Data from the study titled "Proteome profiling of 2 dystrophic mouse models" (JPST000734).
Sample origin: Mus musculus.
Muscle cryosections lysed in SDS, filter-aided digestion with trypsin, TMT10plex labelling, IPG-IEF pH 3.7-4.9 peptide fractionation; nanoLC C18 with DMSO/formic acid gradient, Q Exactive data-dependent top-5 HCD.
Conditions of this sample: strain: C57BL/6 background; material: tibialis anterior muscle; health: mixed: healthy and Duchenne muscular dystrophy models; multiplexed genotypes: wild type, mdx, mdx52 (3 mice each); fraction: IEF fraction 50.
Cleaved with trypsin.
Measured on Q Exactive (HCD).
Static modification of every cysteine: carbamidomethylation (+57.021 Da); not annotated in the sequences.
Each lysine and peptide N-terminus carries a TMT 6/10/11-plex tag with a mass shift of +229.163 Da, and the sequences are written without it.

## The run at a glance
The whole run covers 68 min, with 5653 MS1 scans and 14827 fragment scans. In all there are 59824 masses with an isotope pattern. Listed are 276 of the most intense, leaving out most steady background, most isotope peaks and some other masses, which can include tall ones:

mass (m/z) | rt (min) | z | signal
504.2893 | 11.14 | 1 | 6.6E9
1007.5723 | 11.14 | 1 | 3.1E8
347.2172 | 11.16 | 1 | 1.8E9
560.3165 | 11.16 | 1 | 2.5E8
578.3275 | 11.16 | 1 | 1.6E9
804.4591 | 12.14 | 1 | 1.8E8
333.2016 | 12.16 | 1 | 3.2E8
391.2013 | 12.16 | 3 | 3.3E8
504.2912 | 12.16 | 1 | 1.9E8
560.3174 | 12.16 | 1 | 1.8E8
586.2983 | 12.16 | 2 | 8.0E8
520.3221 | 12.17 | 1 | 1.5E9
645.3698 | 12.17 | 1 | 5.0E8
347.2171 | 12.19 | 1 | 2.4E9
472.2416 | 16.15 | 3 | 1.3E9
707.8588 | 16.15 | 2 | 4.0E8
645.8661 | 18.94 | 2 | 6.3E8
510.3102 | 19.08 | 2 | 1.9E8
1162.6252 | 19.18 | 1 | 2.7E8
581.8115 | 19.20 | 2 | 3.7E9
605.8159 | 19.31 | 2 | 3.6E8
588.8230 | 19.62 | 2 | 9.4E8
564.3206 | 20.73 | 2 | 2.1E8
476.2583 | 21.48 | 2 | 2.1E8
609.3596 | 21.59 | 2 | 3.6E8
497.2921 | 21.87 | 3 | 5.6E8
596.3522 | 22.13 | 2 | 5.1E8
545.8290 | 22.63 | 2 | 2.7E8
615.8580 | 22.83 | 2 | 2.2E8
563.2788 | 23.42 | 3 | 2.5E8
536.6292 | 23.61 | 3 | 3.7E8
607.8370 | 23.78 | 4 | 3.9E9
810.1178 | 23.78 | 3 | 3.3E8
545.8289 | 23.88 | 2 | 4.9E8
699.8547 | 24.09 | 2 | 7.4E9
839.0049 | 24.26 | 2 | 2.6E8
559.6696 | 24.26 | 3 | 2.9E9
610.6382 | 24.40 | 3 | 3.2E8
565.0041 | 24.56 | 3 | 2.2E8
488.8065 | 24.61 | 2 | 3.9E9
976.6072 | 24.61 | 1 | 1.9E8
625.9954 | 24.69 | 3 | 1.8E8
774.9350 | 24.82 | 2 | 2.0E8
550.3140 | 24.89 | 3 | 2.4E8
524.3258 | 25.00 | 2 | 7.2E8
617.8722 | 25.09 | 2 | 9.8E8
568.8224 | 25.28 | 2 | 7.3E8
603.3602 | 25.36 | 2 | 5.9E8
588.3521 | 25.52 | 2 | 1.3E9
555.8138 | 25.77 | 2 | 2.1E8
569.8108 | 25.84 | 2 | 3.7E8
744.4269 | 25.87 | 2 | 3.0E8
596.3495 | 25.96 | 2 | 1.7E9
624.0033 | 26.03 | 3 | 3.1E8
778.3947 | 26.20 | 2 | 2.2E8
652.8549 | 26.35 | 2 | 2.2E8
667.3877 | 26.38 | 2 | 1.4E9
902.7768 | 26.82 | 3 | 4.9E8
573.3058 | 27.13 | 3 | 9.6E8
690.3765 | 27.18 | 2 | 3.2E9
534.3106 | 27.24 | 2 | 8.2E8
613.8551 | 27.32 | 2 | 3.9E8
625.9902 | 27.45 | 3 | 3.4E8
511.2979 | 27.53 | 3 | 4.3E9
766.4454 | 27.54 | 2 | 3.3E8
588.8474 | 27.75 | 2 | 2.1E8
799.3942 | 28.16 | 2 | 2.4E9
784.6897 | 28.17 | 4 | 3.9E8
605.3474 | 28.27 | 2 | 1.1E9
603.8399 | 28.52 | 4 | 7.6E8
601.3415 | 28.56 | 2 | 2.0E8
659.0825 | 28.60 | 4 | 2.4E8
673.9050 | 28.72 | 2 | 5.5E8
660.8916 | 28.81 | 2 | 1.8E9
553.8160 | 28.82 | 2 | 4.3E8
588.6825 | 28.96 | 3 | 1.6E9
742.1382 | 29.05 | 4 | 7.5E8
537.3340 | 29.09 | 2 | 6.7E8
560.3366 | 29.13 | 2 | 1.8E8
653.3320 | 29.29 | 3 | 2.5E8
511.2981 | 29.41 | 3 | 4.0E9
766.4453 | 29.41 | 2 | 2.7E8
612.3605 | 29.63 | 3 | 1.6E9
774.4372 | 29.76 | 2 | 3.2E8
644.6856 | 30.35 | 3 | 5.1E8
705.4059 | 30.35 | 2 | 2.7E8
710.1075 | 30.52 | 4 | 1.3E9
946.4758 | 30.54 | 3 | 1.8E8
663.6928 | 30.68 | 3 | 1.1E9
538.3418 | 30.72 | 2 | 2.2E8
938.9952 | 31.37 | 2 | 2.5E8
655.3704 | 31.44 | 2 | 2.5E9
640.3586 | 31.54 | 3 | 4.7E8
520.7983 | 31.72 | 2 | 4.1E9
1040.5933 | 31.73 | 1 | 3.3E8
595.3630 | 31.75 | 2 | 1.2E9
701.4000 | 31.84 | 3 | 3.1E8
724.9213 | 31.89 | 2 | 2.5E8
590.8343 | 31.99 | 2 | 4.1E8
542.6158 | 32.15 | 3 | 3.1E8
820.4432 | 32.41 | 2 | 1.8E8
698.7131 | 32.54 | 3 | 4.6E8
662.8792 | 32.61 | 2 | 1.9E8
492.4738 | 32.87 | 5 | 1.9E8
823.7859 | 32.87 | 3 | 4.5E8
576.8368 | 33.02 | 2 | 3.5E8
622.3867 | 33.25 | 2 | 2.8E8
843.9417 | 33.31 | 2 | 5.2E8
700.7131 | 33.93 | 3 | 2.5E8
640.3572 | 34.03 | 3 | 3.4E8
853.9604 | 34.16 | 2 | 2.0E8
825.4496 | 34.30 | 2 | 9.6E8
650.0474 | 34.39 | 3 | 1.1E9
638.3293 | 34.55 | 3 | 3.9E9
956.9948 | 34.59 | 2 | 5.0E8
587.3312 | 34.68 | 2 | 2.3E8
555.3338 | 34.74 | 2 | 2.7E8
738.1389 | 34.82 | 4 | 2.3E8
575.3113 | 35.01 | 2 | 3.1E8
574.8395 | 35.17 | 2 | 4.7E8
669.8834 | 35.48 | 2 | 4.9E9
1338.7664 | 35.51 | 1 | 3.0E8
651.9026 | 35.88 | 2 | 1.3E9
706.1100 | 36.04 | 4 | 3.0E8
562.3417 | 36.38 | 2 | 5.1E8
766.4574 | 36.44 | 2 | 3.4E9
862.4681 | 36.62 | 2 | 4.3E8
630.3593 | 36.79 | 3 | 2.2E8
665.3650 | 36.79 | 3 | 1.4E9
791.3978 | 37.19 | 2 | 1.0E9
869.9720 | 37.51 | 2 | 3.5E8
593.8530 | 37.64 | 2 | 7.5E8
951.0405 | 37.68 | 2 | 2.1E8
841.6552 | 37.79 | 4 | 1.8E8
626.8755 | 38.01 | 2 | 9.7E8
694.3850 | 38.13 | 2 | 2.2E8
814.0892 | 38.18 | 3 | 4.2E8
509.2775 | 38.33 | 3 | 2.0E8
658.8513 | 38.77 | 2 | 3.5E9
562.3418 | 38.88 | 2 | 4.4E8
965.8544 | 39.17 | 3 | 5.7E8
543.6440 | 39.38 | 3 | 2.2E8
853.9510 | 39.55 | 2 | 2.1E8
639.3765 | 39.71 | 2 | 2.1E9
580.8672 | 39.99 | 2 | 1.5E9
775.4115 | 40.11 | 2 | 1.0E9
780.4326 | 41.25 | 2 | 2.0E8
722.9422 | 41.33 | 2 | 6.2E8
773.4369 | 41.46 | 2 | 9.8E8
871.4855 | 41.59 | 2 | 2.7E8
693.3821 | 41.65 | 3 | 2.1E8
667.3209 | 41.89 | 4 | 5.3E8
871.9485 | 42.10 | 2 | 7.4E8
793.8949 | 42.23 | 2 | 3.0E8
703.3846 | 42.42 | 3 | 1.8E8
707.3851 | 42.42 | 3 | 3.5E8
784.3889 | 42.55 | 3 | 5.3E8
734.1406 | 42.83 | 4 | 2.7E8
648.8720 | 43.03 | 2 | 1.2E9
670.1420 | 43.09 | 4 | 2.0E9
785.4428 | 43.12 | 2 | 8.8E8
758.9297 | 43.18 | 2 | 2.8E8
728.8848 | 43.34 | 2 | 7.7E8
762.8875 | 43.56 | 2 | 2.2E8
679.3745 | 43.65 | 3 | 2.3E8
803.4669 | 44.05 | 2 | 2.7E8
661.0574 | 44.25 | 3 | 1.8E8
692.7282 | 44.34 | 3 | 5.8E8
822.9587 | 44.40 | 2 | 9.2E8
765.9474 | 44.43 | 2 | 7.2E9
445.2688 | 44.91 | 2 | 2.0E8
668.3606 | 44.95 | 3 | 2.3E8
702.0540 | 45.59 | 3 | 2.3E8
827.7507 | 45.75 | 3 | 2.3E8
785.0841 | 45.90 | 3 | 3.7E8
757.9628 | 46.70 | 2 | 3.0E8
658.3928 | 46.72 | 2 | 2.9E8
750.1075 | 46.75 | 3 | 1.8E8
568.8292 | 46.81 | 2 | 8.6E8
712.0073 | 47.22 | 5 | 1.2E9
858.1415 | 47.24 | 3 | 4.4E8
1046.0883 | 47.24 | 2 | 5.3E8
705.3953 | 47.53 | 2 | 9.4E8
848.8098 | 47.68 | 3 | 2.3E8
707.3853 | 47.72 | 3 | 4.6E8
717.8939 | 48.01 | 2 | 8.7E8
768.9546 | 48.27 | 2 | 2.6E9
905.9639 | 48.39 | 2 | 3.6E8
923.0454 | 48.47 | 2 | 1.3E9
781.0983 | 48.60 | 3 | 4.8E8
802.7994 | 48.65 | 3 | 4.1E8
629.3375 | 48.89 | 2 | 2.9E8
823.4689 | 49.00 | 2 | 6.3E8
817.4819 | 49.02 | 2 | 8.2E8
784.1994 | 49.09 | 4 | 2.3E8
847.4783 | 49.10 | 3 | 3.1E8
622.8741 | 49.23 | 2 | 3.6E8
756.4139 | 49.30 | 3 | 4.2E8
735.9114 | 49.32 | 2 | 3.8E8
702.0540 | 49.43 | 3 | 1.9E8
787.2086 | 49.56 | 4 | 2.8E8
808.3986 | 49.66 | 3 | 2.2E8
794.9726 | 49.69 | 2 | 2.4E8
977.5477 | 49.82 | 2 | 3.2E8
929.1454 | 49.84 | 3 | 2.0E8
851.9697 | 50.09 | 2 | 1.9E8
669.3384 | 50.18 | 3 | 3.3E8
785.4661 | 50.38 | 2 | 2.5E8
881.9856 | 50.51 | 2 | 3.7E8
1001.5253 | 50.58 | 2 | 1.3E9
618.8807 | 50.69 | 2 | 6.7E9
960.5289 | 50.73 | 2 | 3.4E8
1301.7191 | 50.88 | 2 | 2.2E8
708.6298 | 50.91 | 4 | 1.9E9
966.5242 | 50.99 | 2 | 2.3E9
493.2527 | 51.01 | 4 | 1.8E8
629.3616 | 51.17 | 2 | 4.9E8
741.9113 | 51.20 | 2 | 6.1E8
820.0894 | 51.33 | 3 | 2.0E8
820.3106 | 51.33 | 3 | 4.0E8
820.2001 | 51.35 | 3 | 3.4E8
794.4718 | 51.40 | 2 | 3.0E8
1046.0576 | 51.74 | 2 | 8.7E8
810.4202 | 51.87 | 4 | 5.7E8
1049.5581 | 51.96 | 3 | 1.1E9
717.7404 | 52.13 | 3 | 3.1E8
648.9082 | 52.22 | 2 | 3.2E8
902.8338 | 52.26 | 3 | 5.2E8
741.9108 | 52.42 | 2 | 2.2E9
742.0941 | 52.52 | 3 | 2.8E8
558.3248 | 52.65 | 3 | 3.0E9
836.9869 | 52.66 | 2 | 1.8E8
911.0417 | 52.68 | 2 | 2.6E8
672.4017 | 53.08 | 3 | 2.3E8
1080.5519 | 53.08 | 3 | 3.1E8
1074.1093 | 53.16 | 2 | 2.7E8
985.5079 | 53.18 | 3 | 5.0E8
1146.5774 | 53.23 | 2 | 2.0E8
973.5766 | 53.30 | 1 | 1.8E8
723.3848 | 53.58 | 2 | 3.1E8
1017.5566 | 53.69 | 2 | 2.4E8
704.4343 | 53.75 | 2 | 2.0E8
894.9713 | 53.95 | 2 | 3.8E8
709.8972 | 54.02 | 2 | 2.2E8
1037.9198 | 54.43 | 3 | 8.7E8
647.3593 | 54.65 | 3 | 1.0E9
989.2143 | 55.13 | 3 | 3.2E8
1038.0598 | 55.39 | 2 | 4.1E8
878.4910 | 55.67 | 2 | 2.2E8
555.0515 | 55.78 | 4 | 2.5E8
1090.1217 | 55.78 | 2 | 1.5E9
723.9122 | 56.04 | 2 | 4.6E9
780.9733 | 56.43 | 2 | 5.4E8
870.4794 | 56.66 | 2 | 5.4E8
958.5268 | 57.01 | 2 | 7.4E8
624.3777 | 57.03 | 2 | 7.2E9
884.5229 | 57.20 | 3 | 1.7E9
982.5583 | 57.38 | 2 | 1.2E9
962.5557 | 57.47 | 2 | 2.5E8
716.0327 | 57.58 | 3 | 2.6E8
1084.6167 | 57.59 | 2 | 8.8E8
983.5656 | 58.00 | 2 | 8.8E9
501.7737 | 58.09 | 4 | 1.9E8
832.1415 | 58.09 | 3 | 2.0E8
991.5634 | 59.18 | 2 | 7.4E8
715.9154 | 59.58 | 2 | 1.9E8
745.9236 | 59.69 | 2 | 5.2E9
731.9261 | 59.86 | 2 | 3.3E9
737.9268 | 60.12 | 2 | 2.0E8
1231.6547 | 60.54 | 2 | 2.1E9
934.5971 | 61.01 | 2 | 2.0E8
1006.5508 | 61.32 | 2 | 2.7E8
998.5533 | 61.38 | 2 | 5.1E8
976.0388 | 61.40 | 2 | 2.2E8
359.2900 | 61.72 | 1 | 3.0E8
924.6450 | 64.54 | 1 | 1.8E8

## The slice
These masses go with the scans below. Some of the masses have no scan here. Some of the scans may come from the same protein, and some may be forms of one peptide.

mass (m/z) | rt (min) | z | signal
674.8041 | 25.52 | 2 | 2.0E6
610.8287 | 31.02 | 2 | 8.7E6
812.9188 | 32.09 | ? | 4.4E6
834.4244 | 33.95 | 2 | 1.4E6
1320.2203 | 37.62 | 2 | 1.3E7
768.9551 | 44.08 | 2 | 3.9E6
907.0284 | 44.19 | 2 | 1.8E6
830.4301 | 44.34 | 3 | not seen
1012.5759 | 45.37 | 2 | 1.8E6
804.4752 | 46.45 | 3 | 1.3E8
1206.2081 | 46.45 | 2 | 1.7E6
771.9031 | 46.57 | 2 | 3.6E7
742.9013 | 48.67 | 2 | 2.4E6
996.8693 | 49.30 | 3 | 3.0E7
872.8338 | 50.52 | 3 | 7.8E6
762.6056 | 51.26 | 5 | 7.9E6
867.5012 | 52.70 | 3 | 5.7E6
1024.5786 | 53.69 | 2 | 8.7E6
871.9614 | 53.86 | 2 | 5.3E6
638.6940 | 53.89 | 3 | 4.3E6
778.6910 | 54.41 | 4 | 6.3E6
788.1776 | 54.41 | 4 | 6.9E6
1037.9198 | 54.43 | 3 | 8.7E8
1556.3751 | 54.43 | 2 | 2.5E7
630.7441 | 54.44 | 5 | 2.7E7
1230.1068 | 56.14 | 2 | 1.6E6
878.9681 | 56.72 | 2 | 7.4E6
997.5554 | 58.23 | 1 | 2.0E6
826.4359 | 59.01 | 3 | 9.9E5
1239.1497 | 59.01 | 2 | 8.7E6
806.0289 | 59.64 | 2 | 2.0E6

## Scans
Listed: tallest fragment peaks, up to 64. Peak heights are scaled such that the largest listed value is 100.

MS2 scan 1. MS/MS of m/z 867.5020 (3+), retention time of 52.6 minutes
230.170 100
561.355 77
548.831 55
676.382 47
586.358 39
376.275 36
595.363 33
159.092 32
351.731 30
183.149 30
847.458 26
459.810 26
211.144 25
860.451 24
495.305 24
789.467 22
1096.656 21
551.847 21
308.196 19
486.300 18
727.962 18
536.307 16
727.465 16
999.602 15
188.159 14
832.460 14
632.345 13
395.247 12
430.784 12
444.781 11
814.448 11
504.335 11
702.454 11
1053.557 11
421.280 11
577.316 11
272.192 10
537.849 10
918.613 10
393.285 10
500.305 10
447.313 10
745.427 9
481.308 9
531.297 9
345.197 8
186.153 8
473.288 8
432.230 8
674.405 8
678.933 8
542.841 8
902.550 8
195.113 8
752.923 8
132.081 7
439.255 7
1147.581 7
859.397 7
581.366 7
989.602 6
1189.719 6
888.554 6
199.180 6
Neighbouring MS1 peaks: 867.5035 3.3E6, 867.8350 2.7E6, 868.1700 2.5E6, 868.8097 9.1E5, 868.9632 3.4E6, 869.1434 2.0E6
Proposed sequence: KDSVTLSWEPPLIDGGAK
Estimated confidence: near certain, 99%
Source protein: Titin (Ttn, A2ASS6)
Peaks accounted for:
159.092 → immonium W
183.149 → PL-CO internal
195.113 → PP internal
211.144 → PL internal
230.170 → intact tag
308.196 → PPL internal
351.731 → b2^2+
376.275 → y1
395.247 → b3^2+
421.280 → PPLI internal
439.255 → PLID internal
444.781 → b4^2+
447.313 → y2
486.300 → b5-H2O^2+
495.305 → b5^2+
500.305 → y8^2+
504.335 → y3
536.307 → PPLID internal
542.841 → b6-H2O^2+
548.831 → y9^2+
551.847 → b6^2+
561.355 → y4
586.358 → b7-H2O^2+
595.363 → b7^2+
676.382 → y5
702.454 → b2
752.923 → b9^2+
789.467 → y6
888.554 → b4
902.550 → y7
989.602 → b5
999.602 → y8
1096.656 → y9
1189.719 → b7

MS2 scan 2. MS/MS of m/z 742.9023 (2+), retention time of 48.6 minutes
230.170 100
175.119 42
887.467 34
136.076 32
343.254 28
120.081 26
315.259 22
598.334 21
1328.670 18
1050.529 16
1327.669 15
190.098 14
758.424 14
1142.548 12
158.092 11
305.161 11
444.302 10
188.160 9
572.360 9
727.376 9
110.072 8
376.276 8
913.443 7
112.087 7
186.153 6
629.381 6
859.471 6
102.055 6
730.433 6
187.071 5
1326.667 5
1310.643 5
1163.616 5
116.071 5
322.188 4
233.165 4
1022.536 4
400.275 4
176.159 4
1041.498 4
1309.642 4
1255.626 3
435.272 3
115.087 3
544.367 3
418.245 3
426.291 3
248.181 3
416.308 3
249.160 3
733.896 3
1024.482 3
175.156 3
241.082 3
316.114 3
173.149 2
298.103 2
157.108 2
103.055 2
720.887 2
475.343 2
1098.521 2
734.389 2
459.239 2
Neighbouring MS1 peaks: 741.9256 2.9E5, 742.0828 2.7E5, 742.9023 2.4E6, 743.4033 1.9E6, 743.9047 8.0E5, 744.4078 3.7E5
Proposed sequence: LTQGEEYLFR
Estimated confidence: near certain, 99%
Source protein: Titin (Ttn, A2ASS6)
Peaks accounted for:
102.055 → immonium E
112.087 → immonium R-NH3
120.081 → immonium F
136.076 → immonium Y
157.108 → y1-H2O
158.092 → y1-NH3
175.119 → y1
187.071 → GE internal
230.170 → intact tag
298.103 → GEE-H2O internal
305.161 → y2-NH3
315.259 → a1
316.114 → GEE internal
322.188 → y2
343.254 → b1
416.308 → a2
418.245 → y3-NH3
426.291 → b2-H2O
435.272 → y3
444.302 → b2
544.367 → a3
572.360 → b3
598.334 → y4
629.381 → b4
727.376 → y5
730.433 → a5
733.896 → parent-H2O^2+
734.389 → parent-NH3^2+
758.424 → b5
859.471 → a6
887.467 → b6
913.443 → y7
1022.536 → a7
1024.482 → y8-NH3
1041.498 → y8
1050.529 → b7
1142.548 → y9
1163.616 → b8

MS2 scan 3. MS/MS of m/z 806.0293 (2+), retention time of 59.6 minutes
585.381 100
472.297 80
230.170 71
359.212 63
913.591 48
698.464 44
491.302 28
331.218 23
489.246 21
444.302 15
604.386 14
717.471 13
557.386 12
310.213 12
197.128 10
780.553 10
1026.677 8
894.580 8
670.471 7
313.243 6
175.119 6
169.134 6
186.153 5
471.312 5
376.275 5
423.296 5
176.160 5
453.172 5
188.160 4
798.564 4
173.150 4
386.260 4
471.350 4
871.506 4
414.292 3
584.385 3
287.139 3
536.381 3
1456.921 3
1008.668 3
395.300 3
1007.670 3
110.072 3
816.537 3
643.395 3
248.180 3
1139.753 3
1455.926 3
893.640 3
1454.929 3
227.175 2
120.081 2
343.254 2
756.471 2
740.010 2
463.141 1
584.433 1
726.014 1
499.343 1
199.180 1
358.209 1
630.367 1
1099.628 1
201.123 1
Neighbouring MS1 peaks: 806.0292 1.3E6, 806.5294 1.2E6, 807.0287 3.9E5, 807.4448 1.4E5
Proposed sequence: ELLLPVLIKD
Estimated confidence: near certain, 99%
Source protein: Titin (Ttn, A2ASS6)
Peaks accounted for:
169.134 → PV-CO internal
197.128 → PV internal
199.180 → LL-CO internal
227.175 → LL internal
230.170 → intact tag
310.213 → LPV internal
331.218 → a1
359.212 → b1
423.296 → LLPV internal
444.302 → a2
471.350 → IK internal
472.297 → b2
491.302 → y2
557.386 → a3
584.433 → LIK internal
585.381 → b3
604.386 → y3
670.471 → a4
698.464 → b4
717.471 → y4
780.553 → PVLIK internal
816.537 → y5
894.580 → b6
913.591 → y6
1007.670 → b7
1008.668 → y7-H2O
1026.677 → y7
1139.753 → y8

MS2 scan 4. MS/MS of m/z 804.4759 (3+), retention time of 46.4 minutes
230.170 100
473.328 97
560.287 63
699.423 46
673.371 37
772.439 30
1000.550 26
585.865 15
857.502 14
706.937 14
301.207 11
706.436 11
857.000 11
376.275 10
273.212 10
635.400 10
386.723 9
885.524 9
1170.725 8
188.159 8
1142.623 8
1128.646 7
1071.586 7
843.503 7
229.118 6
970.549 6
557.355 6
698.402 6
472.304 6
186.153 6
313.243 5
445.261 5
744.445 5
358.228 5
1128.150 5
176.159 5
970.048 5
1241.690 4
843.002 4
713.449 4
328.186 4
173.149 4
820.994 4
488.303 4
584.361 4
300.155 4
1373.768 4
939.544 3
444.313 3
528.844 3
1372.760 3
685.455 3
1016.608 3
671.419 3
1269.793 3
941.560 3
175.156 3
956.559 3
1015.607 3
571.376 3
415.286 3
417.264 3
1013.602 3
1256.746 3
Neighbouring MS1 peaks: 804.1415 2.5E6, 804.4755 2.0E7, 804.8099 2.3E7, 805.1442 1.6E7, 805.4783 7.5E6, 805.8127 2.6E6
Proposed sequence: AGSDLVLDAAVGGKPEPK
Estimated confidence: near certain, 99%
Source protein: Titin (Ttn, A2ASS6)
Peaks accounted for:
229.118 → DL internal
230.170 → intact tag
273.212 → a1
300.155 → LDA internal
301.207 → b1
328.186 → DLV internal
358.228 → b2
376.275 → y1
415.286 → GK internal
417.264 → a3
445.261 → b3
472.304 → GGK internal
473.328 → y2
528.844 → y5^2+
557.355 → y6^2+
560.287 → b4
571.376 → VGGK internal
584.361 → y3-H2O
585.865 → y7^2+
635.400 → y8^2+
673.371 → b5
699.423 → y4
706.436 → y10^2+
706.937 → y10^2+ isotope
744.445 → a6
772.439 → b6
857.000 → b14^2+
857.502 → b14^2+ isotope
885.524 → b7
970.048 → b16^2+
970.549 → b16^2+ isotope
1000.550 → b8
1071.586 → b9
1142.623 → b10
1170.725 → y7
1241.690 → b11
1269.793 → y8

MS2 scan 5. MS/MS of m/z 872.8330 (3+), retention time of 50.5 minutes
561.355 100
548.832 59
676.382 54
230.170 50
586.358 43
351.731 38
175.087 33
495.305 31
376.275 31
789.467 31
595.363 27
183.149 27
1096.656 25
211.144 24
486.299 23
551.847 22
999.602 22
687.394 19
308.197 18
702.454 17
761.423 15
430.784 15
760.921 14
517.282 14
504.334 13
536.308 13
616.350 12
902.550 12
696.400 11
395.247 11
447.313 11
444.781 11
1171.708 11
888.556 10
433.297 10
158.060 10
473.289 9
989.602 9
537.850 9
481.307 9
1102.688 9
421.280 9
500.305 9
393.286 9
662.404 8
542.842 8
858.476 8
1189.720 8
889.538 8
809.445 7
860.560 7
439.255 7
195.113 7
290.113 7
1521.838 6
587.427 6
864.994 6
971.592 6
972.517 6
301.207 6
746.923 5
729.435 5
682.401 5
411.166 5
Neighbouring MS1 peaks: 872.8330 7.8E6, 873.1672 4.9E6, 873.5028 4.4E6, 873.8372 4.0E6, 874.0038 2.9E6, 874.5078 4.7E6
Compared with scan 1, the neutral mass is about 15.99 Da heavier. Recurring here: that scan's y4, y5, y6, y7, y8, y8^2+, y9 and y9^2+. Shifted by that mass, divided by the ion's charge: scan 1's b9^2+ to 760.921.
Proposed sequence: KDSVTLSW[Oxidation]EPPLIDGGAK
Estimated confidence: very likely, 90%
Source protein: Titin (Ttn, A2ASS6)
Peaks accounted for:
183.149 → PL-CO internal
195.113 → PP internal
211.144 → PL internal
230.170 → intact tag
290.113 → SW[Oxidation] internal
308.197 → PPL internal
351.731 → b2^2+
376.275 → y1
395.247 → b3^2+
421.280 → PPLI internal
439.255 → PLID internal
444.781 → b4^2+
447.313 → y2
486.299 → b5-H2O^2+
495.305 → b5^2+
500.305 → y8^2+
504.334 → y3
536.308 → PPLID internal
542.842 → b6-H2O^2+
548.832 → y9^2+
551.847 → b6^2+
561.355 → y4
586.358 → b7-H2O^2+
587.427 → b1
595.363 → b7^2+
676.382 → y5
687.394 → b8-H2O^2+
696.400 → b8^2+
702.454 → b2
760.921 → b9^2+
761.423 → b9^2+ isotope
789.467 → y6
809.445 → b10^2+
860.560 → a4
888.556 → b4
902.550 → y7
971.592 → b5-H2O
989.602 → b5
999.602 → y8
1096.656 → y9
1102.688 → b6
1171.708 → b7-H2O
1189.720 → b7

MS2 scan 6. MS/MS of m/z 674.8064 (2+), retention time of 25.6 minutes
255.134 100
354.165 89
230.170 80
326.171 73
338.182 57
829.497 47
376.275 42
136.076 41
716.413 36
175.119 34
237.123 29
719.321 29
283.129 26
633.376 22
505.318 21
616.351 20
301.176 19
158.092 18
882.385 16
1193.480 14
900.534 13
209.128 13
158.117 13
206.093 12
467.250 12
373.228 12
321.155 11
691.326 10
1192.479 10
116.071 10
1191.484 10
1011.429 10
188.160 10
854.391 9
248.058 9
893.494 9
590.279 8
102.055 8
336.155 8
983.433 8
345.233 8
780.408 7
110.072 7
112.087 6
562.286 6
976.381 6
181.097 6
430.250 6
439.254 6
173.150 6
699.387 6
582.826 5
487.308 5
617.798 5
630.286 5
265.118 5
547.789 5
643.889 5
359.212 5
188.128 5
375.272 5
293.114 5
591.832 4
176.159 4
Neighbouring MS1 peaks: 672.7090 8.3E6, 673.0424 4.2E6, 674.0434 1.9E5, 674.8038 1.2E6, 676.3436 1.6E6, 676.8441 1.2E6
Proposed sequence: E[Methyl]GCEYEYR
Estimated confidence: very likely, 90%
Source protein: Titin (Ttn, A2ASS6)
Peaks accounted for:
102.055 → immonium E
112.087 → immonium R-NH3
136.076 → immonium Y
158.092 → y1-NH3
175.119 → y1
230.170 → intact tag
321.155 → y2-NH3
338.182 → y2
345.233 → a1
373.228 → b1
430.250 → b2
562.286 → a3
590.279 → b3
630.286 → y4
691.326 → a4
719.321 → b4
854.391 → a5
882.385 → b5
976.381 → y7
983.433 → a6
1011.429 → b6

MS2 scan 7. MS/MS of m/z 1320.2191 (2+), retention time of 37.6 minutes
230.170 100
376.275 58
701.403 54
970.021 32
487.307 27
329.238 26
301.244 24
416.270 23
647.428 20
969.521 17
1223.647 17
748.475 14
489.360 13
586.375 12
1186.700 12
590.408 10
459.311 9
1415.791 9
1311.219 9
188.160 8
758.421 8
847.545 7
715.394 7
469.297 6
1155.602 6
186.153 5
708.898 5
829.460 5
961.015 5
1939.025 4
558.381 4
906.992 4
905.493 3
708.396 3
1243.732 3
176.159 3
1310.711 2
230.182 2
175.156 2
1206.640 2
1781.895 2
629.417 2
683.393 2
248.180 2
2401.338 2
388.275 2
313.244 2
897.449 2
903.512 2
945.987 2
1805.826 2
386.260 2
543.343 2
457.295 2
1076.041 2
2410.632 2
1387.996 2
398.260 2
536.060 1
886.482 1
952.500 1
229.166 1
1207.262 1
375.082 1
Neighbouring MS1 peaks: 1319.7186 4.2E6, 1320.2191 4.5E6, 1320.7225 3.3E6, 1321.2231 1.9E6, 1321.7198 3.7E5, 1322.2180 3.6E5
Proposed sequence: VSAVN[Deamidated]GAGKGDSCEVTGTIK as its M+1 isotope
Estimated confidence: very likely, 90%
Source protein: Titin (Ttn, A2ASS6)
Peaks accounted for:
230.170 → intact tag
301.244 → a1
329.238 → b1
376.275 → y1
388.275 → a2
398.260 → b2-H2O
416.270 → b2
459.311 → a3
469.297 → b3-H2O
487.307 → b3
489.360 → y2
543.343 → GAGK internal
558.381 → a4
586.375 → b4
590.408 → y3
629.417 → y4-H2O
647.428 → y4
683.393 → b5-H2O
701.403 → b5
708.396 → b11^2+
708.898 → b11^2+ isotope
748.475 → y5
758.421 → b6
829.460 → b7
847.545 → y6
886.482 → b8
905.493 → y13^2+
945.987 → b15^2+
961.015 → y15-NH3^2+
969.521 → y15^2+
970.021 → y15^2+ isotope
1155.602 → y19^2+
1223.647 → y9
1243.732 → b9
1310.711 → parent-H2O^2+
1311.219 → parent-H2O^2+ isotope
1415.791 → b11

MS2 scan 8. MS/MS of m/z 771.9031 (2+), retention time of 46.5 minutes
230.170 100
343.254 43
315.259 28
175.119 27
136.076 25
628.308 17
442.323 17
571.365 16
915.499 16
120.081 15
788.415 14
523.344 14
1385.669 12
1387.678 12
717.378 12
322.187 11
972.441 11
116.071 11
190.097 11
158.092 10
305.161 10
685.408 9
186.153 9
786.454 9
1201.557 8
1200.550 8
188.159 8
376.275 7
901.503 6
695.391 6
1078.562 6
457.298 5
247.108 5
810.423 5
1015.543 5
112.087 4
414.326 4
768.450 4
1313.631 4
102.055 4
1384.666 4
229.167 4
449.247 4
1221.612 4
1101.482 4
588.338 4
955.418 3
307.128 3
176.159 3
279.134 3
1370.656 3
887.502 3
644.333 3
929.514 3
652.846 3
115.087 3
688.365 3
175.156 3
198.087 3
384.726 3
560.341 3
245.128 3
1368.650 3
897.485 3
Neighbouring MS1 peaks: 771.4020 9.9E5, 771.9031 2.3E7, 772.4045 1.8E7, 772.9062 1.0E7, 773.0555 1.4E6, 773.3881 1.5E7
Proposed sequence: LVENTEYE[Methyl]FR
Estimated confidence: very likely, 90%
Source protein: Titin (Ttn, A2ASS6)
Peaks accounted for:
102.055 → immonium E
112.087 → immonium R-NH3
120.081 → immonium F
136.076 → immonium Y
158.092 → y1-NH3
175.119 → y1
230.170 → intact tag
279.134 → YE[Methyl]-CO internal
305.161 → y2-NH3
307.128 → YE[Methyl] internal
315.259 → a1
322.187 → y2
343.254 → b1
414.326 → a2
442.323 → b2
571.365 → b3
628.308 → y4
685.408 → b4
768.450 → b5-H2O
786.454 → b5
887.502 → a6
897.485 → b6-H2O
915.499 → b6
955.418 → y7-NH3
972.441 → y7
1078.562 → b7
1101.482 → y8
1200.550 → y9
1201.557 → y9 isotope
1221.612 → b8

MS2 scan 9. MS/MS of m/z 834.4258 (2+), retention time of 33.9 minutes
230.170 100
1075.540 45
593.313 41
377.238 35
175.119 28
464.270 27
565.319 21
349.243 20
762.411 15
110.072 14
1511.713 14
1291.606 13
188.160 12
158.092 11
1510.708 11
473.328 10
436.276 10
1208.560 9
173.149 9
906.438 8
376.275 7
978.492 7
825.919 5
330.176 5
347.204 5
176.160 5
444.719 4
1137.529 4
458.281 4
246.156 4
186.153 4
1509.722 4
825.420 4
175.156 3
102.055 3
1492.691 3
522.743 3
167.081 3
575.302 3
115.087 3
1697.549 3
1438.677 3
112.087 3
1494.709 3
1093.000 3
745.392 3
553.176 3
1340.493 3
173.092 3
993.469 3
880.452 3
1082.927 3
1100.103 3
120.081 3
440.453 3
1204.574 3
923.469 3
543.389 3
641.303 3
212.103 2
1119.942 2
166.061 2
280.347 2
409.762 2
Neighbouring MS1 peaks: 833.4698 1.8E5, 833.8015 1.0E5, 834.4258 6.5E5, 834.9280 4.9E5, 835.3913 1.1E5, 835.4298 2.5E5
Proposed sequence: FSEPSESSGAITAR
Estimated confidence: near certain, 99%
Source protein: Titin (Ttn, A2ASS6)
Peaks accounted for:
102.055 → immonium E
112.087 → immonium R-NH3
120.081 → immonium F
158.092 → y1-NH3
173.092 → TA internal
175.119 → y1
230.170 → intact tag
246.156 → y2
330.176 → y3-NH3
347.204 → y3
349.243 → a1
377.238 → b1
436.276 → a2
464.270 → b2
565.319 → a3
575.302 → b3-H2O
593.313 → b3
745.392 → y8-NH3
762.411 → y8
825.420 → parent-H2O^2+
825.919 → parent-NH3^2+
906.438 → b6
978.492 → y10
993.469 → b7
1075.540 → y11
1137.529 → b9
1204.574 → y12
1208.560 → b10
1291.606 → y13

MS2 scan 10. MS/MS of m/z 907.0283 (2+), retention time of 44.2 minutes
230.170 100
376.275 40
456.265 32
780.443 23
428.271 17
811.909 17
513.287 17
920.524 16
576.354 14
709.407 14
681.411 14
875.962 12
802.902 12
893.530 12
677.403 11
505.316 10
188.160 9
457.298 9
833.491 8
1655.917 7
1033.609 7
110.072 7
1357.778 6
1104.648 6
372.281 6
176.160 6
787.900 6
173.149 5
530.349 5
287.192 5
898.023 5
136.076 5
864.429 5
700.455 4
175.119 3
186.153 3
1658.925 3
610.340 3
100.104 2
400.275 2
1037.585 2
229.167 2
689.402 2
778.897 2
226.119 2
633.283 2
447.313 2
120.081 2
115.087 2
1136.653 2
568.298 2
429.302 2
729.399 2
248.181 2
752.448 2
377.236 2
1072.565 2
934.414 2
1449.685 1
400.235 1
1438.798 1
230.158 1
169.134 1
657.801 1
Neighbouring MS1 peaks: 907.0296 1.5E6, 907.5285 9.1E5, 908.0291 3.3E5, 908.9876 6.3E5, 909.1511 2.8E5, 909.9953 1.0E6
Proposed sequence: PEGPVAISGVTAEK
Estimated confidence: near certain, 99%
Source protein: Titin (Ttn, A2ASS6)
Peaks accounted for:
230.170 → intact tag
376.275 → y1
428.271 → a2
456.265 → b2
505.316 → y2
513.287 → b3
576.354 → y3
610.340 → b4
677.403 → y4
681.411 → a5
709.407 → b5
752.448 → a6
780.443 → b6
833.491 → y6
893.530 → b7
898.023 → parent-H2O^2+
920.524 → y7
1033.609 → y8
1037.585 → b9
1104.648 → y9
1136.653 → b10
1357.778 → y12

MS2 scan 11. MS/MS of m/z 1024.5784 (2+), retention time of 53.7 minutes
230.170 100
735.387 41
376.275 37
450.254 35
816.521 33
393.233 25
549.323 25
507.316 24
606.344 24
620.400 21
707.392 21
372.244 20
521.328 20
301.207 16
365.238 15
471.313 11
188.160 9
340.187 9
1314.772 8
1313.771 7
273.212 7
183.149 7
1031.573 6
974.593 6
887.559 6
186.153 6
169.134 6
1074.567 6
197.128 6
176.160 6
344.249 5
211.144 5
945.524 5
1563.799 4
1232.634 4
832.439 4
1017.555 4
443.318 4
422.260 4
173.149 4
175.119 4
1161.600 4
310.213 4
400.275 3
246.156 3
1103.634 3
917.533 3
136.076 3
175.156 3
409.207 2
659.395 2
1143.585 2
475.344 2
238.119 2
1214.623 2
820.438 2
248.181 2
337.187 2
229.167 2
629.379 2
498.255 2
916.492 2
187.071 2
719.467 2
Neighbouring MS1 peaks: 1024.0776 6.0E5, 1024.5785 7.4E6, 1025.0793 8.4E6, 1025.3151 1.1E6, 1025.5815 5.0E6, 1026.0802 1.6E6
Proposed sequence: YGVGEPLESAPVLMK
Estimated confidence: near certain, 99%
Source protein: Titin (Ttn, A2ASS6)
Peaks accounted for:
136.076 → immonium Y
169.134 → PV-CO internal
183.149 → PL-CO internal
187.071 → GE internal
197.128 → PV internal
211.144 → PL internal
230.170 → intact tag
310.213 → PVL internal
340.187 → EPL internal
365.238 → a1
376.275 → y1
393.233 → b1
422.260 → a2
450.254 → b2
498.255 → PLESA internal
507.316 → y2
521.328 → a3
549.323 → b3
606.344 → b4
620.400 → y3
707.392 → a5
719.467 → y4
735.387 → b5
816.521 → y5
832.439 → b6
887.559 → y6
917.533 → a7
945.524 → b7
974.593 → y7
1074.567 → b8
1103.634 → y8
1143.585 → b9-H2O
1161.600 → b9
1214.623 → b10-H2O
1232.634 → b10
1313.771 → y10
1314.772 → y10 isotope

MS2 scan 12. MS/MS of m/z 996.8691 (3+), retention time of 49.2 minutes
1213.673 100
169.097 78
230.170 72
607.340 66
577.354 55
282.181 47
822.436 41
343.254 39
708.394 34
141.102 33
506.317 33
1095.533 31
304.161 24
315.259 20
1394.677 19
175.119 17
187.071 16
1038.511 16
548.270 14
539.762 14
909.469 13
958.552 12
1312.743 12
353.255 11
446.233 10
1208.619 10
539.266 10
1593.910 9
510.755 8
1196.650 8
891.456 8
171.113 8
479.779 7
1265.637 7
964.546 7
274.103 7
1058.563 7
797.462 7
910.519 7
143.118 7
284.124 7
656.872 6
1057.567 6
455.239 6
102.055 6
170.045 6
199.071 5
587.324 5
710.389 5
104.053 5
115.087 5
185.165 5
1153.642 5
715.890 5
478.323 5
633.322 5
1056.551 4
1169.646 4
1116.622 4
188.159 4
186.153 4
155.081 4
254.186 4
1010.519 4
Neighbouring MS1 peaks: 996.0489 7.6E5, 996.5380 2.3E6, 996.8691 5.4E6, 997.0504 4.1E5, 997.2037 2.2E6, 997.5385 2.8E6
Proposed sequence: IYAMNSEGLGEPALVPGTPKAEER as its M+1 isotope
Estimated confidence: near certain, 99%
Source protein: Titin (Ttn, A2ASS6)
Peaks accounted for:
102.055 → immonium E
104.053 → immonium M
141.102 → PA-CO internal
143.118 → GL-CO internal
155.081 → PG internal
169.097 → PA internal
171.113 → GL internal
175.119 → y1
187.071 → EG internal
230.170 → intact tag
274.103 → SEG internal
282.181 → PAL internal
284.124 → GEP internal
304.161 → y2
315.259 → a1
343.254 → b1
478.323 → a2
479.779 → y6^2+
506.317 → b2
577.354 → b3
607.340 → y9^2+
656.872 → y10^2+
708.394 → b4
797.462 → y13^2+
822.436 → b5
891.456 → b6-H2O
909.469 → b6
958.552 → y6
1010.519 → a7
1038.511 → b7
1095.533 → b8
1116.622 → y8
1196.650 → y9-NH3
1208.619 → b9
1213.673 → y9
1265.637 → b10
1312.743 → y10
1394.677 → b11
1593.910 → y13

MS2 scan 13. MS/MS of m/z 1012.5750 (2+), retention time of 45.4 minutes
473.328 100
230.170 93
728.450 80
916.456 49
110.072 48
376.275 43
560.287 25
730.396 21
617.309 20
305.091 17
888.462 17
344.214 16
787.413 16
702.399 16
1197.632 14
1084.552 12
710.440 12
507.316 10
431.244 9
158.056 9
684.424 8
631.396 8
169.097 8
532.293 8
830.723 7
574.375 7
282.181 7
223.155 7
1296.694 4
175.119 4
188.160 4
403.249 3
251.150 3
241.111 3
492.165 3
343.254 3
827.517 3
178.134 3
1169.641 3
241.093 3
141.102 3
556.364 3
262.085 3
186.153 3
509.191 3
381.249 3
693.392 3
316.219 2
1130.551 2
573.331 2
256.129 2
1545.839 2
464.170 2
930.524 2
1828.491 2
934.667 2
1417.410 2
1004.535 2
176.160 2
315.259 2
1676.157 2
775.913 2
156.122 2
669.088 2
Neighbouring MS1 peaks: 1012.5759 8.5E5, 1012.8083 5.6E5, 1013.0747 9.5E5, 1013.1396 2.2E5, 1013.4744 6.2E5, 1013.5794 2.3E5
Proposed sequence: NSEGLGEPALVPGTPK
Estimated confidence: near certain, 99%
Source protein: Titin (Ttn, A2ASS6)
Peaks accounted for:
141.102 → PA-CO internal
169.097 → PA internal
230.170 → intact tag
256.129 → PGT internal
282.181 → PAL internal
316.219 → a1
344.214 → b1
376.275 → y1
381.249 → PALV internal
403.249 → a2
431.244 → b2
473.328 → y2
532.293 → a3
556.364 → y3-H2O
560.287 → b3
574.375 → y3
617.309 → b4
631.396 → y4
702.399 → a5
710.440 → y5-H2O
728.450 → y5
730.396 → b5
787.413 → b6
827.517 → y6
888.462 → a7
916.456 → b7
1084.552 → b9
1169.641 → a10
1197.632 → b10
1296.694 → b11

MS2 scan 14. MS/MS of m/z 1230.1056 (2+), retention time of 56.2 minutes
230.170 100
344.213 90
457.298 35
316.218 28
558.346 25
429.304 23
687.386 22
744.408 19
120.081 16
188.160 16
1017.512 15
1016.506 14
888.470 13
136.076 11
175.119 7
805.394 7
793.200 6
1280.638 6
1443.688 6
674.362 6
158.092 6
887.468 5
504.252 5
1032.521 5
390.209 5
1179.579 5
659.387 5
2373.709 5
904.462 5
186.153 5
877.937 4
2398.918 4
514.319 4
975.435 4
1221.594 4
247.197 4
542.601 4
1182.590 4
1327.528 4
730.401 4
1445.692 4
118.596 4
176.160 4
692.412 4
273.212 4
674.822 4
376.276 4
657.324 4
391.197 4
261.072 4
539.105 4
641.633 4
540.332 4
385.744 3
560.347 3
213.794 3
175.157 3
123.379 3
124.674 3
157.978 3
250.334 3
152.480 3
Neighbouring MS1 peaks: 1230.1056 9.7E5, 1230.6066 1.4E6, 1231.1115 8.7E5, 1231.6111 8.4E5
Proposed sequence: NLTEGE[Methyl]EYTFQVMAVNSAGR
Estimated confidence: very likely, 85%
Source protein: Titin (Ttn, A2ASS6)
Peaks accounted for:
120.081 → immonium F
136.076 → immonium Y
158.092 → y1-NH3
175.119 → y1
230.170 → intact tag
316.218 → a1
344.213 → b1
390.209 → y4
429.304 → a2
457.298 → b2
504.252 → y5
540.332 → b3-H2O
558.346 → b3
657.324 → y7-NH3
659.387 → a4
674.362 → y7
687.386 → b4
744.408 → b5
805.394 → y8
887.468 → b6
904.462 → y9
1016.506 → b7
1017.512 → b7 isotope
1032.521 → y10
1179.579 → b8
1221.594 → parent-NH3^2+
1280.638 → b9
1443.688 → y13

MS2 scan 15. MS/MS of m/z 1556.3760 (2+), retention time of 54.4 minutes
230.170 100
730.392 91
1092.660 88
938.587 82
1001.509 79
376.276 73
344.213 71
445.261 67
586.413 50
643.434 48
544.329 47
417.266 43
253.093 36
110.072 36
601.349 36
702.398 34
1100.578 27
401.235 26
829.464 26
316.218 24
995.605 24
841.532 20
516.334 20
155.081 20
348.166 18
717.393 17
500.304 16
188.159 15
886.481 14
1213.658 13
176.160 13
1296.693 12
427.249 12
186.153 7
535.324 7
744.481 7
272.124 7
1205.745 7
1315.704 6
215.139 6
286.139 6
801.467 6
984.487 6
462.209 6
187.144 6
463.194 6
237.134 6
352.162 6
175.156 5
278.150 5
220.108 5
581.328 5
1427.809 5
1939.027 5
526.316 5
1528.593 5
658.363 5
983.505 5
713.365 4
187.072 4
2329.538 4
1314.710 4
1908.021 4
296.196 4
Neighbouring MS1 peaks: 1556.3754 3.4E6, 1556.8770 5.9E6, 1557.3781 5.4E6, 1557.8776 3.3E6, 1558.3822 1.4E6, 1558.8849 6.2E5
Proposed sequence: NTVGEVGDVITIQVHDIPGPPTGPIK
Estimated confidence: near certain, 99%
Source protein: Titin (Ttn, A2ASS6)
Peaks accounted for:
110.072 → immonium H
155.081 → PG internal
187.072 → GE internal
187.144 → IT-CO internal
215.139 → IT internal
230.170 → intact tag
237.134 → VH internal
253.093 → HD internal
272.124 → VGD internal
286.139 → VGE internal
316.218 → a1
344.213 → b1
352.162 → VHD internal
376.276 → y1
417.266 → a2
427.249 → b2-H2O
445.261 → b2
516.334 → a3
526.316 → b3-H2O
544.329 → b3
586.413 → y3
601.349 → b4
643.434 → y4
702.398 → a5
713.365 → b5-NH3
730.392 → b5
744.481 → y5
801.467 → a6
829.464 → b6
841.532 → y6
886.481 → b7
938.587 → y7
983.505 → b8-H2O
984.487 → b8-NH3
995.605 → y8
1001.509 → b8
1092.660 → y9
1100.578 → b9
1205.745 → y10
1213.658 → b10
1296.693 → b11-H2O
1314.710 → b11
1315.704 → b11 isotope

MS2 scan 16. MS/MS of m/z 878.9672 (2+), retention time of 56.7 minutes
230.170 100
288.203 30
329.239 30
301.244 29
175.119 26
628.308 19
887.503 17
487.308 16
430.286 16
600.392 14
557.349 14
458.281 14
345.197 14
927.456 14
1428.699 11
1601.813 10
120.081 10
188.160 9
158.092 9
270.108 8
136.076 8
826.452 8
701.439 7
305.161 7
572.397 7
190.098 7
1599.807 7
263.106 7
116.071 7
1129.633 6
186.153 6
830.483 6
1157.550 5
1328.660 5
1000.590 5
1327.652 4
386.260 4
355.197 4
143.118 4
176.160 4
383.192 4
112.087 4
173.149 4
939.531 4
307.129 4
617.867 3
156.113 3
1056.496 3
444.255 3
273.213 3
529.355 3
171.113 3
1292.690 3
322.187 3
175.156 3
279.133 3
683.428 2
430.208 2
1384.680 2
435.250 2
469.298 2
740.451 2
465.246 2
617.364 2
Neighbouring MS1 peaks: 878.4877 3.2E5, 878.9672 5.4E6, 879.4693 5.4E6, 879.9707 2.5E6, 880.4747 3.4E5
Proposed sequence: VTGLTEGLEYE[Methyl]FR
Estimated confidence: very likely, 90%
Source protein: Titin (Ttn, A2ASS6)
Peaks accounted for:
112.087 → immonium R-NH3
120.081 → immonium F
136.076 → immonium Y
143.118 → GL-CO internal
158.092 → y1-NH3
171.113 → GL internal
175.119 → y1
230.170 → intact tag
279.133 → YE[Methyl]-CO internal
301.244 → a1
305.161 → y2-NH3
307.129 → YE[Methyl] internal
322.187 → y2
329.239 → b1
430.286 → b2
465.246 → y3
469.298 → b3-H2O
487.308 → b3
572.397 → a4
600.392 → b4
628.308 → y4
683.428 → b5-H2O
701.439 → b5
830.483 → b6
887.503 → b7
927.456 → y7
1000.590 → b8
1056.496 → y8
1129.633 → b9
1157.550 → y9
1292.690 → b10
1327.652 → y11
1328.660 → y11 isotope
1428.699 → y12

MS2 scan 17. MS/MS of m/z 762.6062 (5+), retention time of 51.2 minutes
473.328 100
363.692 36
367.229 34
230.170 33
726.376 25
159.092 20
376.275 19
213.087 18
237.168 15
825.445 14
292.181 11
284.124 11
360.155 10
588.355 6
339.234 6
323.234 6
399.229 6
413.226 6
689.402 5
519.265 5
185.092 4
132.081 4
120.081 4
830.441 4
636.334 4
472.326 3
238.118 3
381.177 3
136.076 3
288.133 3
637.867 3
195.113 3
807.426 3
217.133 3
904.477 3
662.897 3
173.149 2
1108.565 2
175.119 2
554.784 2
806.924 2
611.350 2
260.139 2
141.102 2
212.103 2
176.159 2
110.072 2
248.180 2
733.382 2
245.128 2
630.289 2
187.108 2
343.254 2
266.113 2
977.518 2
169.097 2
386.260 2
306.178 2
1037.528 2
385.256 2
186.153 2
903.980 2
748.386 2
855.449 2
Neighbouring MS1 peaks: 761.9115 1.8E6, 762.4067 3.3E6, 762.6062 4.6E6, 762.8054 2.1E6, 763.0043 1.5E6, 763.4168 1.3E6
Proposed sequence: HPFDVPDAPPPPNIVDVRHDSVSLTWTDPK as its M+2 isotope
Estimated confidence: very likely, 90%
Source protein: Titin (Ttn, A2ASS6)
Peaks accounted for:
110.072 → immonium H
120.081 → immonium F
141.102 → AP-CO internal
159.092 → immonium W
169.097 → AP internal
185.092 → PD-CO internal
187.108 → SV internal
195.113 → PP internal
212.103 → PN internal
213.087 → PD internal
217.133 → PF-CO internal
230.170 → intact tag
237.168 → y2^2+
245.128 → PF internal
260.139 → TW-CO internal
284.124 → PDA internal
288.133 → TW internal
306.178 → b3^2+
339.234 → a1
360.155 → PFD internal
363.692 → b4^2+
367.229 → b1
376.275 → y1
381.177 → PDAP internal
413.226 → b5^2+
473.328 → y2
519.265 → b7^2+
554.784 → b8^2+
588.355 → y3
611.350 → b3
636.334 → PPNIVD internal
689.402 → y4
726.376 → b4
807.426 → b5-H2O
825.445 → b5
1037.528 → b7
1108.565 → b8

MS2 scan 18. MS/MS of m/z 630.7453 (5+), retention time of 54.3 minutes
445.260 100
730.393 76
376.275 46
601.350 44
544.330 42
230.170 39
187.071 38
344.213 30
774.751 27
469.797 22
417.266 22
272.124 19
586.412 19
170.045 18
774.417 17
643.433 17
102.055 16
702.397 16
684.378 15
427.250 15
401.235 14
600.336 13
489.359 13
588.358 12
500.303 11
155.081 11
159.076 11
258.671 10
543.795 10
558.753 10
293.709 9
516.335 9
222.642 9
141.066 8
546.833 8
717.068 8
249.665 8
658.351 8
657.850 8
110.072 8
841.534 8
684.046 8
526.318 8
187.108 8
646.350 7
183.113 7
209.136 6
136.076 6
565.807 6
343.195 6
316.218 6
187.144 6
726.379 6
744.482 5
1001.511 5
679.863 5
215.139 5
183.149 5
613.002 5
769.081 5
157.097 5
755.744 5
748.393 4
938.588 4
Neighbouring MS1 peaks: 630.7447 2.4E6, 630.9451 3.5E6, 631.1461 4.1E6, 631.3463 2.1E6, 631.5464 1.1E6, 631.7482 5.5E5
Compared with scan 15, this peptide measures about 37.95 Da heavier. The peaks in common include that scan's b5, b8, y1, y3, y4, y5, y6 and y7.
Proposed sequence: NTVGEVGDVITIQVHDIPGPPTGPIK plus a potassium ion in place of a proton (+37.956 Da), site not determined
Estimated confidence: very likely, 90%
Source protein: Titin (Ttn, A2ASS6)
Peaks accounted for:
102.055 → immonium E
110.072 → immonium H
141.066 → TG-H2O internal
155.081 → PG internal
157.097 → VG internal
159.076 → TG internal
187.071 → GE internal
187.144 → IT-CO internal
215.139 → IT internal
230.170 → intact tag
272.124 → VGD internal
293.709 → y3^2+
316.218 → a1
343.195 → TIQ internal
344.213 → b1
376.275 → y1
417.266 → a2
427.250 → b2-H2O
445.260 → b2
469.797 → y7^2+
489.359 → y2
516.335 → a3
526.318 → b3-H2O
544.330 → b3
546.833 → y9^2+
586.412 → y3
601.350 → b4
643.433 → y4
646.350 → y16^3+
679.863 → y11^2+
684.046 → y17^3+
684.378 → y17^3+ isotope
702.397 → a5
717.068 → y18^3+
730.393 → b5
744.482 → y5
748.393 → y12^2+
774.417 → y20^3+
774.751 → y20^3+ isotope
841.534 → y6
938.588 → y7
1001.511 → b8

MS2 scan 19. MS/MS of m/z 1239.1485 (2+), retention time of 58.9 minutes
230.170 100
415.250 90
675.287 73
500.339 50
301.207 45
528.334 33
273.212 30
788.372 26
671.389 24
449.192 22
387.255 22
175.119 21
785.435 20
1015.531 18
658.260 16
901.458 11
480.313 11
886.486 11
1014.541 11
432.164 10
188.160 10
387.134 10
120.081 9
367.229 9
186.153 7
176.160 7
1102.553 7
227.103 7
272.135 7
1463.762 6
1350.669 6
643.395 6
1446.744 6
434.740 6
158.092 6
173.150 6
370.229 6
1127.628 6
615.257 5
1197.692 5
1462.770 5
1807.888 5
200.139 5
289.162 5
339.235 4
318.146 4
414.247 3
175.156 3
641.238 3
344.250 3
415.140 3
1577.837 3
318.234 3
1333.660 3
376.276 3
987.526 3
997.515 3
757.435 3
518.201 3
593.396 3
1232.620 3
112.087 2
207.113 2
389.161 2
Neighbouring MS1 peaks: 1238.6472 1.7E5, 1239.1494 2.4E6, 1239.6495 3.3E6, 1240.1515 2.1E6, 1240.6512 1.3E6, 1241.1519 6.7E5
Proposed sequence: ANIE[Methyl]NTESFTLLIIPECNR
Estimated confidence: very likely, 90%
Source protein: Titin (Ttn, A2ASS6)
Peaks accounted for:
112.087 → immonium R-NH3
120.081 → immonium F
158.092 → y1-NH3
175.119 → y1
227.103 → PE internal
230.170 → intact tag
272.135 → y2-NH3
273.212 → a1
289.162 → y2
301.207 → b1
387.134 → PEC internal
387.255 → a2
415.250 → b2
432.164 → y3-NH3
449.192 → y3
500.339 → a3
528.334 → b3
643.395 → a4
658.260 → y5-NH3
671.389 → b4
675.287 → y5
757.435 → a5
785.435 → b5
788.372 → y6
886.486 → b6
901.458 → y7
987.526 → a7
997.515 → b7-H2O
1014.541 → y8
1015.531 → b7
1102.553 → b8
1127.628 → y9
1350.669 → b10
1446.744 → b11-NH3
1462.770 → y12
1463.762 → b11

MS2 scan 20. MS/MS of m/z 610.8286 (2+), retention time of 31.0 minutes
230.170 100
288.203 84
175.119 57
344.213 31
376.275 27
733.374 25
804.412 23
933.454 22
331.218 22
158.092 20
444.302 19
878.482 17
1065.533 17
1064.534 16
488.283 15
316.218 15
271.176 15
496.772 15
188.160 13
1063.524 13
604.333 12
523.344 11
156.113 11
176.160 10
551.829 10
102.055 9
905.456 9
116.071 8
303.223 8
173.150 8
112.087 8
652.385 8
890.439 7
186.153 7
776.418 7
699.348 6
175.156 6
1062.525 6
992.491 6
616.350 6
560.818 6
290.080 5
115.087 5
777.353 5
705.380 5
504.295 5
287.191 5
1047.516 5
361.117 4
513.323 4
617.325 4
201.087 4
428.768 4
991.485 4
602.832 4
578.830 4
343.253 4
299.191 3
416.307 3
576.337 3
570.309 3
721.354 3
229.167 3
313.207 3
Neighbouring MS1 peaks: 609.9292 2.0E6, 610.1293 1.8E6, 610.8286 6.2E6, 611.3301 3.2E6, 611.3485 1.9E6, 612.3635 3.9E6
Proposed sequence: TICEAELR
Estimated confidence: near certain, 99%
Source protein: Titin (Ttn, A2ASS6)
Peaks accounted for:
102.055 → immonium E
112.087 → immonium R-NH3
158.092 → y1-NH3
175.119 → y1
201.087 → EA internal
230.170 → intact tag
271.176 → y2-NH3
288.203 → y2
290.080 → CE internal
303.223 → a1
331.218 → b1
361.117 → CEA internal
416.307 → a2
444.302 → b2
488.283 → y4
576.337 → a3
604.333 → b3
617.325 → y5
705.380 → a4
733.374 → b4
776.418 → a5
777.353 → y6
804.412 → b5
890.439 → y7
905.456 → a6
933.454 → b6

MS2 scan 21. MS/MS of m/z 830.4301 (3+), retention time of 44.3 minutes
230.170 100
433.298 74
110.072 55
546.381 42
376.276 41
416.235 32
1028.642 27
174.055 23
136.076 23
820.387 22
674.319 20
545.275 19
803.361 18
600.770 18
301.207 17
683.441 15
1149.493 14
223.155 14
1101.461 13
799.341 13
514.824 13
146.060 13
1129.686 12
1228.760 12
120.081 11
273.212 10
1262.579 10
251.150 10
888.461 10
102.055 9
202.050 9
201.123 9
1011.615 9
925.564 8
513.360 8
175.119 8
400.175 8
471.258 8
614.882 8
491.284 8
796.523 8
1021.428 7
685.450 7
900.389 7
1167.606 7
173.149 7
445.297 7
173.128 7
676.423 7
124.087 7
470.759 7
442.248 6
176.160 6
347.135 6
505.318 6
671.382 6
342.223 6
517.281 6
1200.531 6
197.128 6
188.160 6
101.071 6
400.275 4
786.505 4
Proposed sequence: ADEEEW[Dioxidation]QIVTPQTGLRVTR
Estimated confidence: very likely, 90%
Source protein: Titin (Ttn, A2ASS6)
Peaks accounted for:
101.071 → immonium Q
102.055 → immonium E
175.119 → y1
230.170 → intact tag
273.212 → a1
301.207 → b1
342.223 → y6-H2O^2+
416.235 → b2
517.281 → a3
545.275 → b3
674.319 → b4
803.361 → b5
1021.428 → b6
1149.493 → b7
1262.579 → b8

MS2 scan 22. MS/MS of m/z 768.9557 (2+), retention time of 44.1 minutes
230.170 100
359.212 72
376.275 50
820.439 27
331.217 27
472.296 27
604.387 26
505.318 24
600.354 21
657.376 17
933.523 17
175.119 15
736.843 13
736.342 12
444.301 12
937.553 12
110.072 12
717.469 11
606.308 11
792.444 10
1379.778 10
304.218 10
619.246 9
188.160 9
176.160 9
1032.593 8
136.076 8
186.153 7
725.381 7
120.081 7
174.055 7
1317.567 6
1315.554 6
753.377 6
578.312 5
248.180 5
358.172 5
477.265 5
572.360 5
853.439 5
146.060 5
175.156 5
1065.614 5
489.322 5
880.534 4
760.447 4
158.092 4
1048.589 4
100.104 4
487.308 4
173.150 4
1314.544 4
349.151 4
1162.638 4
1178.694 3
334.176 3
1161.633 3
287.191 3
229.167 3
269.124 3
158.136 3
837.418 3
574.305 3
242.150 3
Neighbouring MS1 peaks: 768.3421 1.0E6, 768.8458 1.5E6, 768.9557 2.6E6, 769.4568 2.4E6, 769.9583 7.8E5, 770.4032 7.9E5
Proposed sequence: EIQGYIVEK
Estimated confidence: near certain, 99%
Source protein: Titin (Ttn, A2ASS6)
Peaks accounted for:
136.076 → immonium Y
230.170 → intact tag
242.150 → IQ internal
331.217 → a1
334.176 → GYI internal
349.151 → QGY internal
359.212 → b1
376.275 → y1
444.301 → a2
472.296 → b2
487.308 → y2-H2O
505.318 → y2
572.360 → a3
600.354 → b3
604.387 → y3
657.376 → b4
717.469 → y4
760.447 → parent-NH3^2+
792.444 → a5
820.439 → b5
880.534 → y5
933.523 → b6
937.553 → y6
1032.593 → b7
1048.589 → y7-NH3
1065.614 → y7
1161.633 → b8
1162.638 → b8 isotope
1178.694 → y8

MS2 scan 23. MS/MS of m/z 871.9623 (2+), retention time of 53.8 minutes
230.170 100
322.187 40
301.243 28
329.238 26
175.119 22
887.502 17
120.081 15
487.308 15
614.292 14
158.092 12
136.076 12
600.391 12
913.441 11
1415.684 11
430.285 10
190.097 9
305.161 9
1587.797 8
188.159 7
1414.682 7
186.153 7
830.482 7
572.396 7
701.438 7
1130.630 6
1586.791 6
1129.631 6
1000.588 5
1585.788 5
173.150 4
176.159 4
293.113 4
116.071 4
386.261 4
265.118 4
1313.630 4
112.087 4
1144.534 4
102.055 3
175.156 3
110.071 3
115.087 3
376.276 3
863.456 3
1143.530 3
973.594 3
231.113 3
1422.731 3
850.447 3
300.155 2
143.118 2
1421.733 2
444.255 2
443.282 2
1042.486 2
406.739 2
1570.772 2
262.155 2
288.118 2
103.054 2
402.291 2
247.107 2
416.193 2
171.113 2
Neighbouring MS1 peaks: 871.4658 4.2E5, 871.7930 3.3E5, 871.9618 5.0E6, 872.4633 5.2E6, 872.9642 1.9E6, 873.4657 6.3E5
Relative to scan 16, this peptide measures about 14.01 Da lighter. Shared peaks include that scan's b4, b5, b6, b7, b8, b9, y1 and y2. Moved by the same mass: that scan's y4 to 614.292, y7 to 913.441, y8 to 1042.486, y9 to 1143.530, y11 to 1313.630.
Proposed sequence: VTGLTEGLEYEFR
Estimated confidence: near certain, 99%
Source protein: Titin (Ttn, A2ASS6)
Peaks accounted for:
102.055 → immonium E
112.087 → immonium R-NH3
120.081 → immonium F
136.076 → immonium Y
143.118 → GL-CO internal
158.092 → y1-NH3
171.113 → GL internal
175.119 → y1
230.170 → intact tag
265.118 → EY-CO internal
288.118 → TEG internal
293.113 → EY internal
300.155 → EGL internal
301.243 → a1
305.161 → y2-NH3
322.187 → y2
329.238 → b1
402.291 → a2
430.285 → b2
487.308 → b3
572.396 → a4
600.391 → b4
614.292 → y4
701.438 → b5
830.482 → b6
863.456 → parent-NH3^2+
887.502 → b7
913.441 → y7
1000.588 → b8
1042.486 → y8
1129.631 → b9
1130.630 → b9 isotope
1143.530 → y9
1144.534 → y9 isotope
1313.630 → y11
1414.682 → y12
1415.684 → y12 isotope
1421.733 → b11
1422.731 → b11 isotope

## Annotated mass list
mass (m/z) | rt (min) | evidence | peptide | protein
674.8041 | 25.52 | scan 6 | E[Methyl]GCEYEYR | Ttn
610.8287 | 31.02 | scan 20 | TICEAELR | Ttn
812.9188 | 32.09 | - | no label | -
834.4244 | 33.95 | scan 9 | FSEPSESSGAITAR | Ttn
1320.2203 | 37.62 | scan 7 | VSAVN[Deamidated]GAGKGDSCEVTGTIK as its M+1 isotope | Ttn
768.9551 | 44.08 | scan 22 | EIQGYIVEK | Ttn
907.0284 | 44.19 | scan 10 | PEGPVAISGVTAEK | Ttn
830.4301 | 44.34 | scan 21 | ADEEEW[Dioxidation]QIVTPQTGLRVTR | Ttn
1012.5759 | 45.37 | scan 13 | NSEGLGEPALVPGTPK | Ttn
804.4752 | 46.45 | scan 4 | AGSDLVLDAAVGGKPEPK | Ttn
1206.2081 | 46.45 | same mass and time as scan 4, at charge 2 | AGSDLVLDAAVGGKPEPK | Ttn
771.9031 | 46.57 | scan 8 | LVENTEYE[Methyl]FR | Ttn
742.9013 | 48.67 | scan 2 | LTQGEEYLFR | Ttn
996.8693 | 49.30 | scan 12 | IYAMNSEGLGEPALVPGTPKAEER as its M+1 isotope | Ttn
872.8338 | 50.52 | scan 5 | KDSVTLSW[Oxidation]EPPLIDGGAK | Ttn
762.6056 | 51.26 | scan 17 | HPFDVPDAPPPPNIVDVRHDSVSLTWTDPK as its M+2 isotope | Ttn
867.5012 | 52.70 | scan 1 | KDSVTLSWEPPLIDGGAK | Ttn
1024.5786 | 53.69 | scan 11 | YGVGEPLESAPVLMK | Ttn
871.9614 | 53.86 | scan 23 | VTGLTEGLEYEFR | Ttn
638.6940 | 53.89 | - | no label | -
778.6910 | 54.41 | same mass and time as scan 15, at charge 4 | NTVGEVGDVITIQVHDIPGPPTGPIK | Ttn
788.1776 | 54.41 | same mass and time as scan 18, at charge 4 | NTVGEVGDVITIQVHDIPGPPTGPIK + a potassium ion in place of a proton (+37.956 Da) (site open) | Ttn
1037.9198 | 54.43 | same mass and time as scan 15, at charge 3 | NTVGEVGDVITIQVHDIPGPPTGPIK | Ttn
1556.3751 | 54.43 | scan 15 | NTVGEVGDVITIQVHDIPGPPTGPIK | Ttn
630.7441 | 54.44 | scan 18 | NTVGEVGDVITIQVHDIPGPPTGPIK with a potassium ion in place of a proton (+37.956 Da) (unlocalised) | Ttn
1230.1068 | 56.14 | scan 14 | NLTEGE[Methyl]EYTFQVMAVNSAGR | Ttn
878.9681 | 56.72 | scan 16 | VTGLTEGLEYE[Methyl]FR | Ttn
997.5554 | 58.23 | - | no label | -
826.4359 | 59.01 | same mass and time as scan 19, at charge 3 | ANIE[Methyl]NTESFTLLIIPECNR | Ttn
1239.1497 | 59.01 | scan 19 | ANIE[Methyl]NTESFTLLIIPECNR | Ttn
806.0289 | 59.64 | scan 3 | ELLLPVLIKD | Ttn

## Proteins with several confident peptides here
- Scans 1, 2, 3, 4, 5, 6, 7, 8, 9, 10, 11, 12, 13, 14, 15, 16, 17, 18, 19, 20, 21, 22 and 23: 20 peptides of Titin (Ttn, A2ASS6). These scans cover residues 21960-21989, 22026-22038, 22610-22628, 22815-22834, 22931-22956, 23620-23643, 24429-24442, 24657-24665, 24982-24991, 25588-25602, 25750-25768, 26475-26488, 27001-27018, 27720-27727, 27838-27845, 28249-28258, 30117-30136, 30397-30406 and 30850-30867 of its 35213 residues.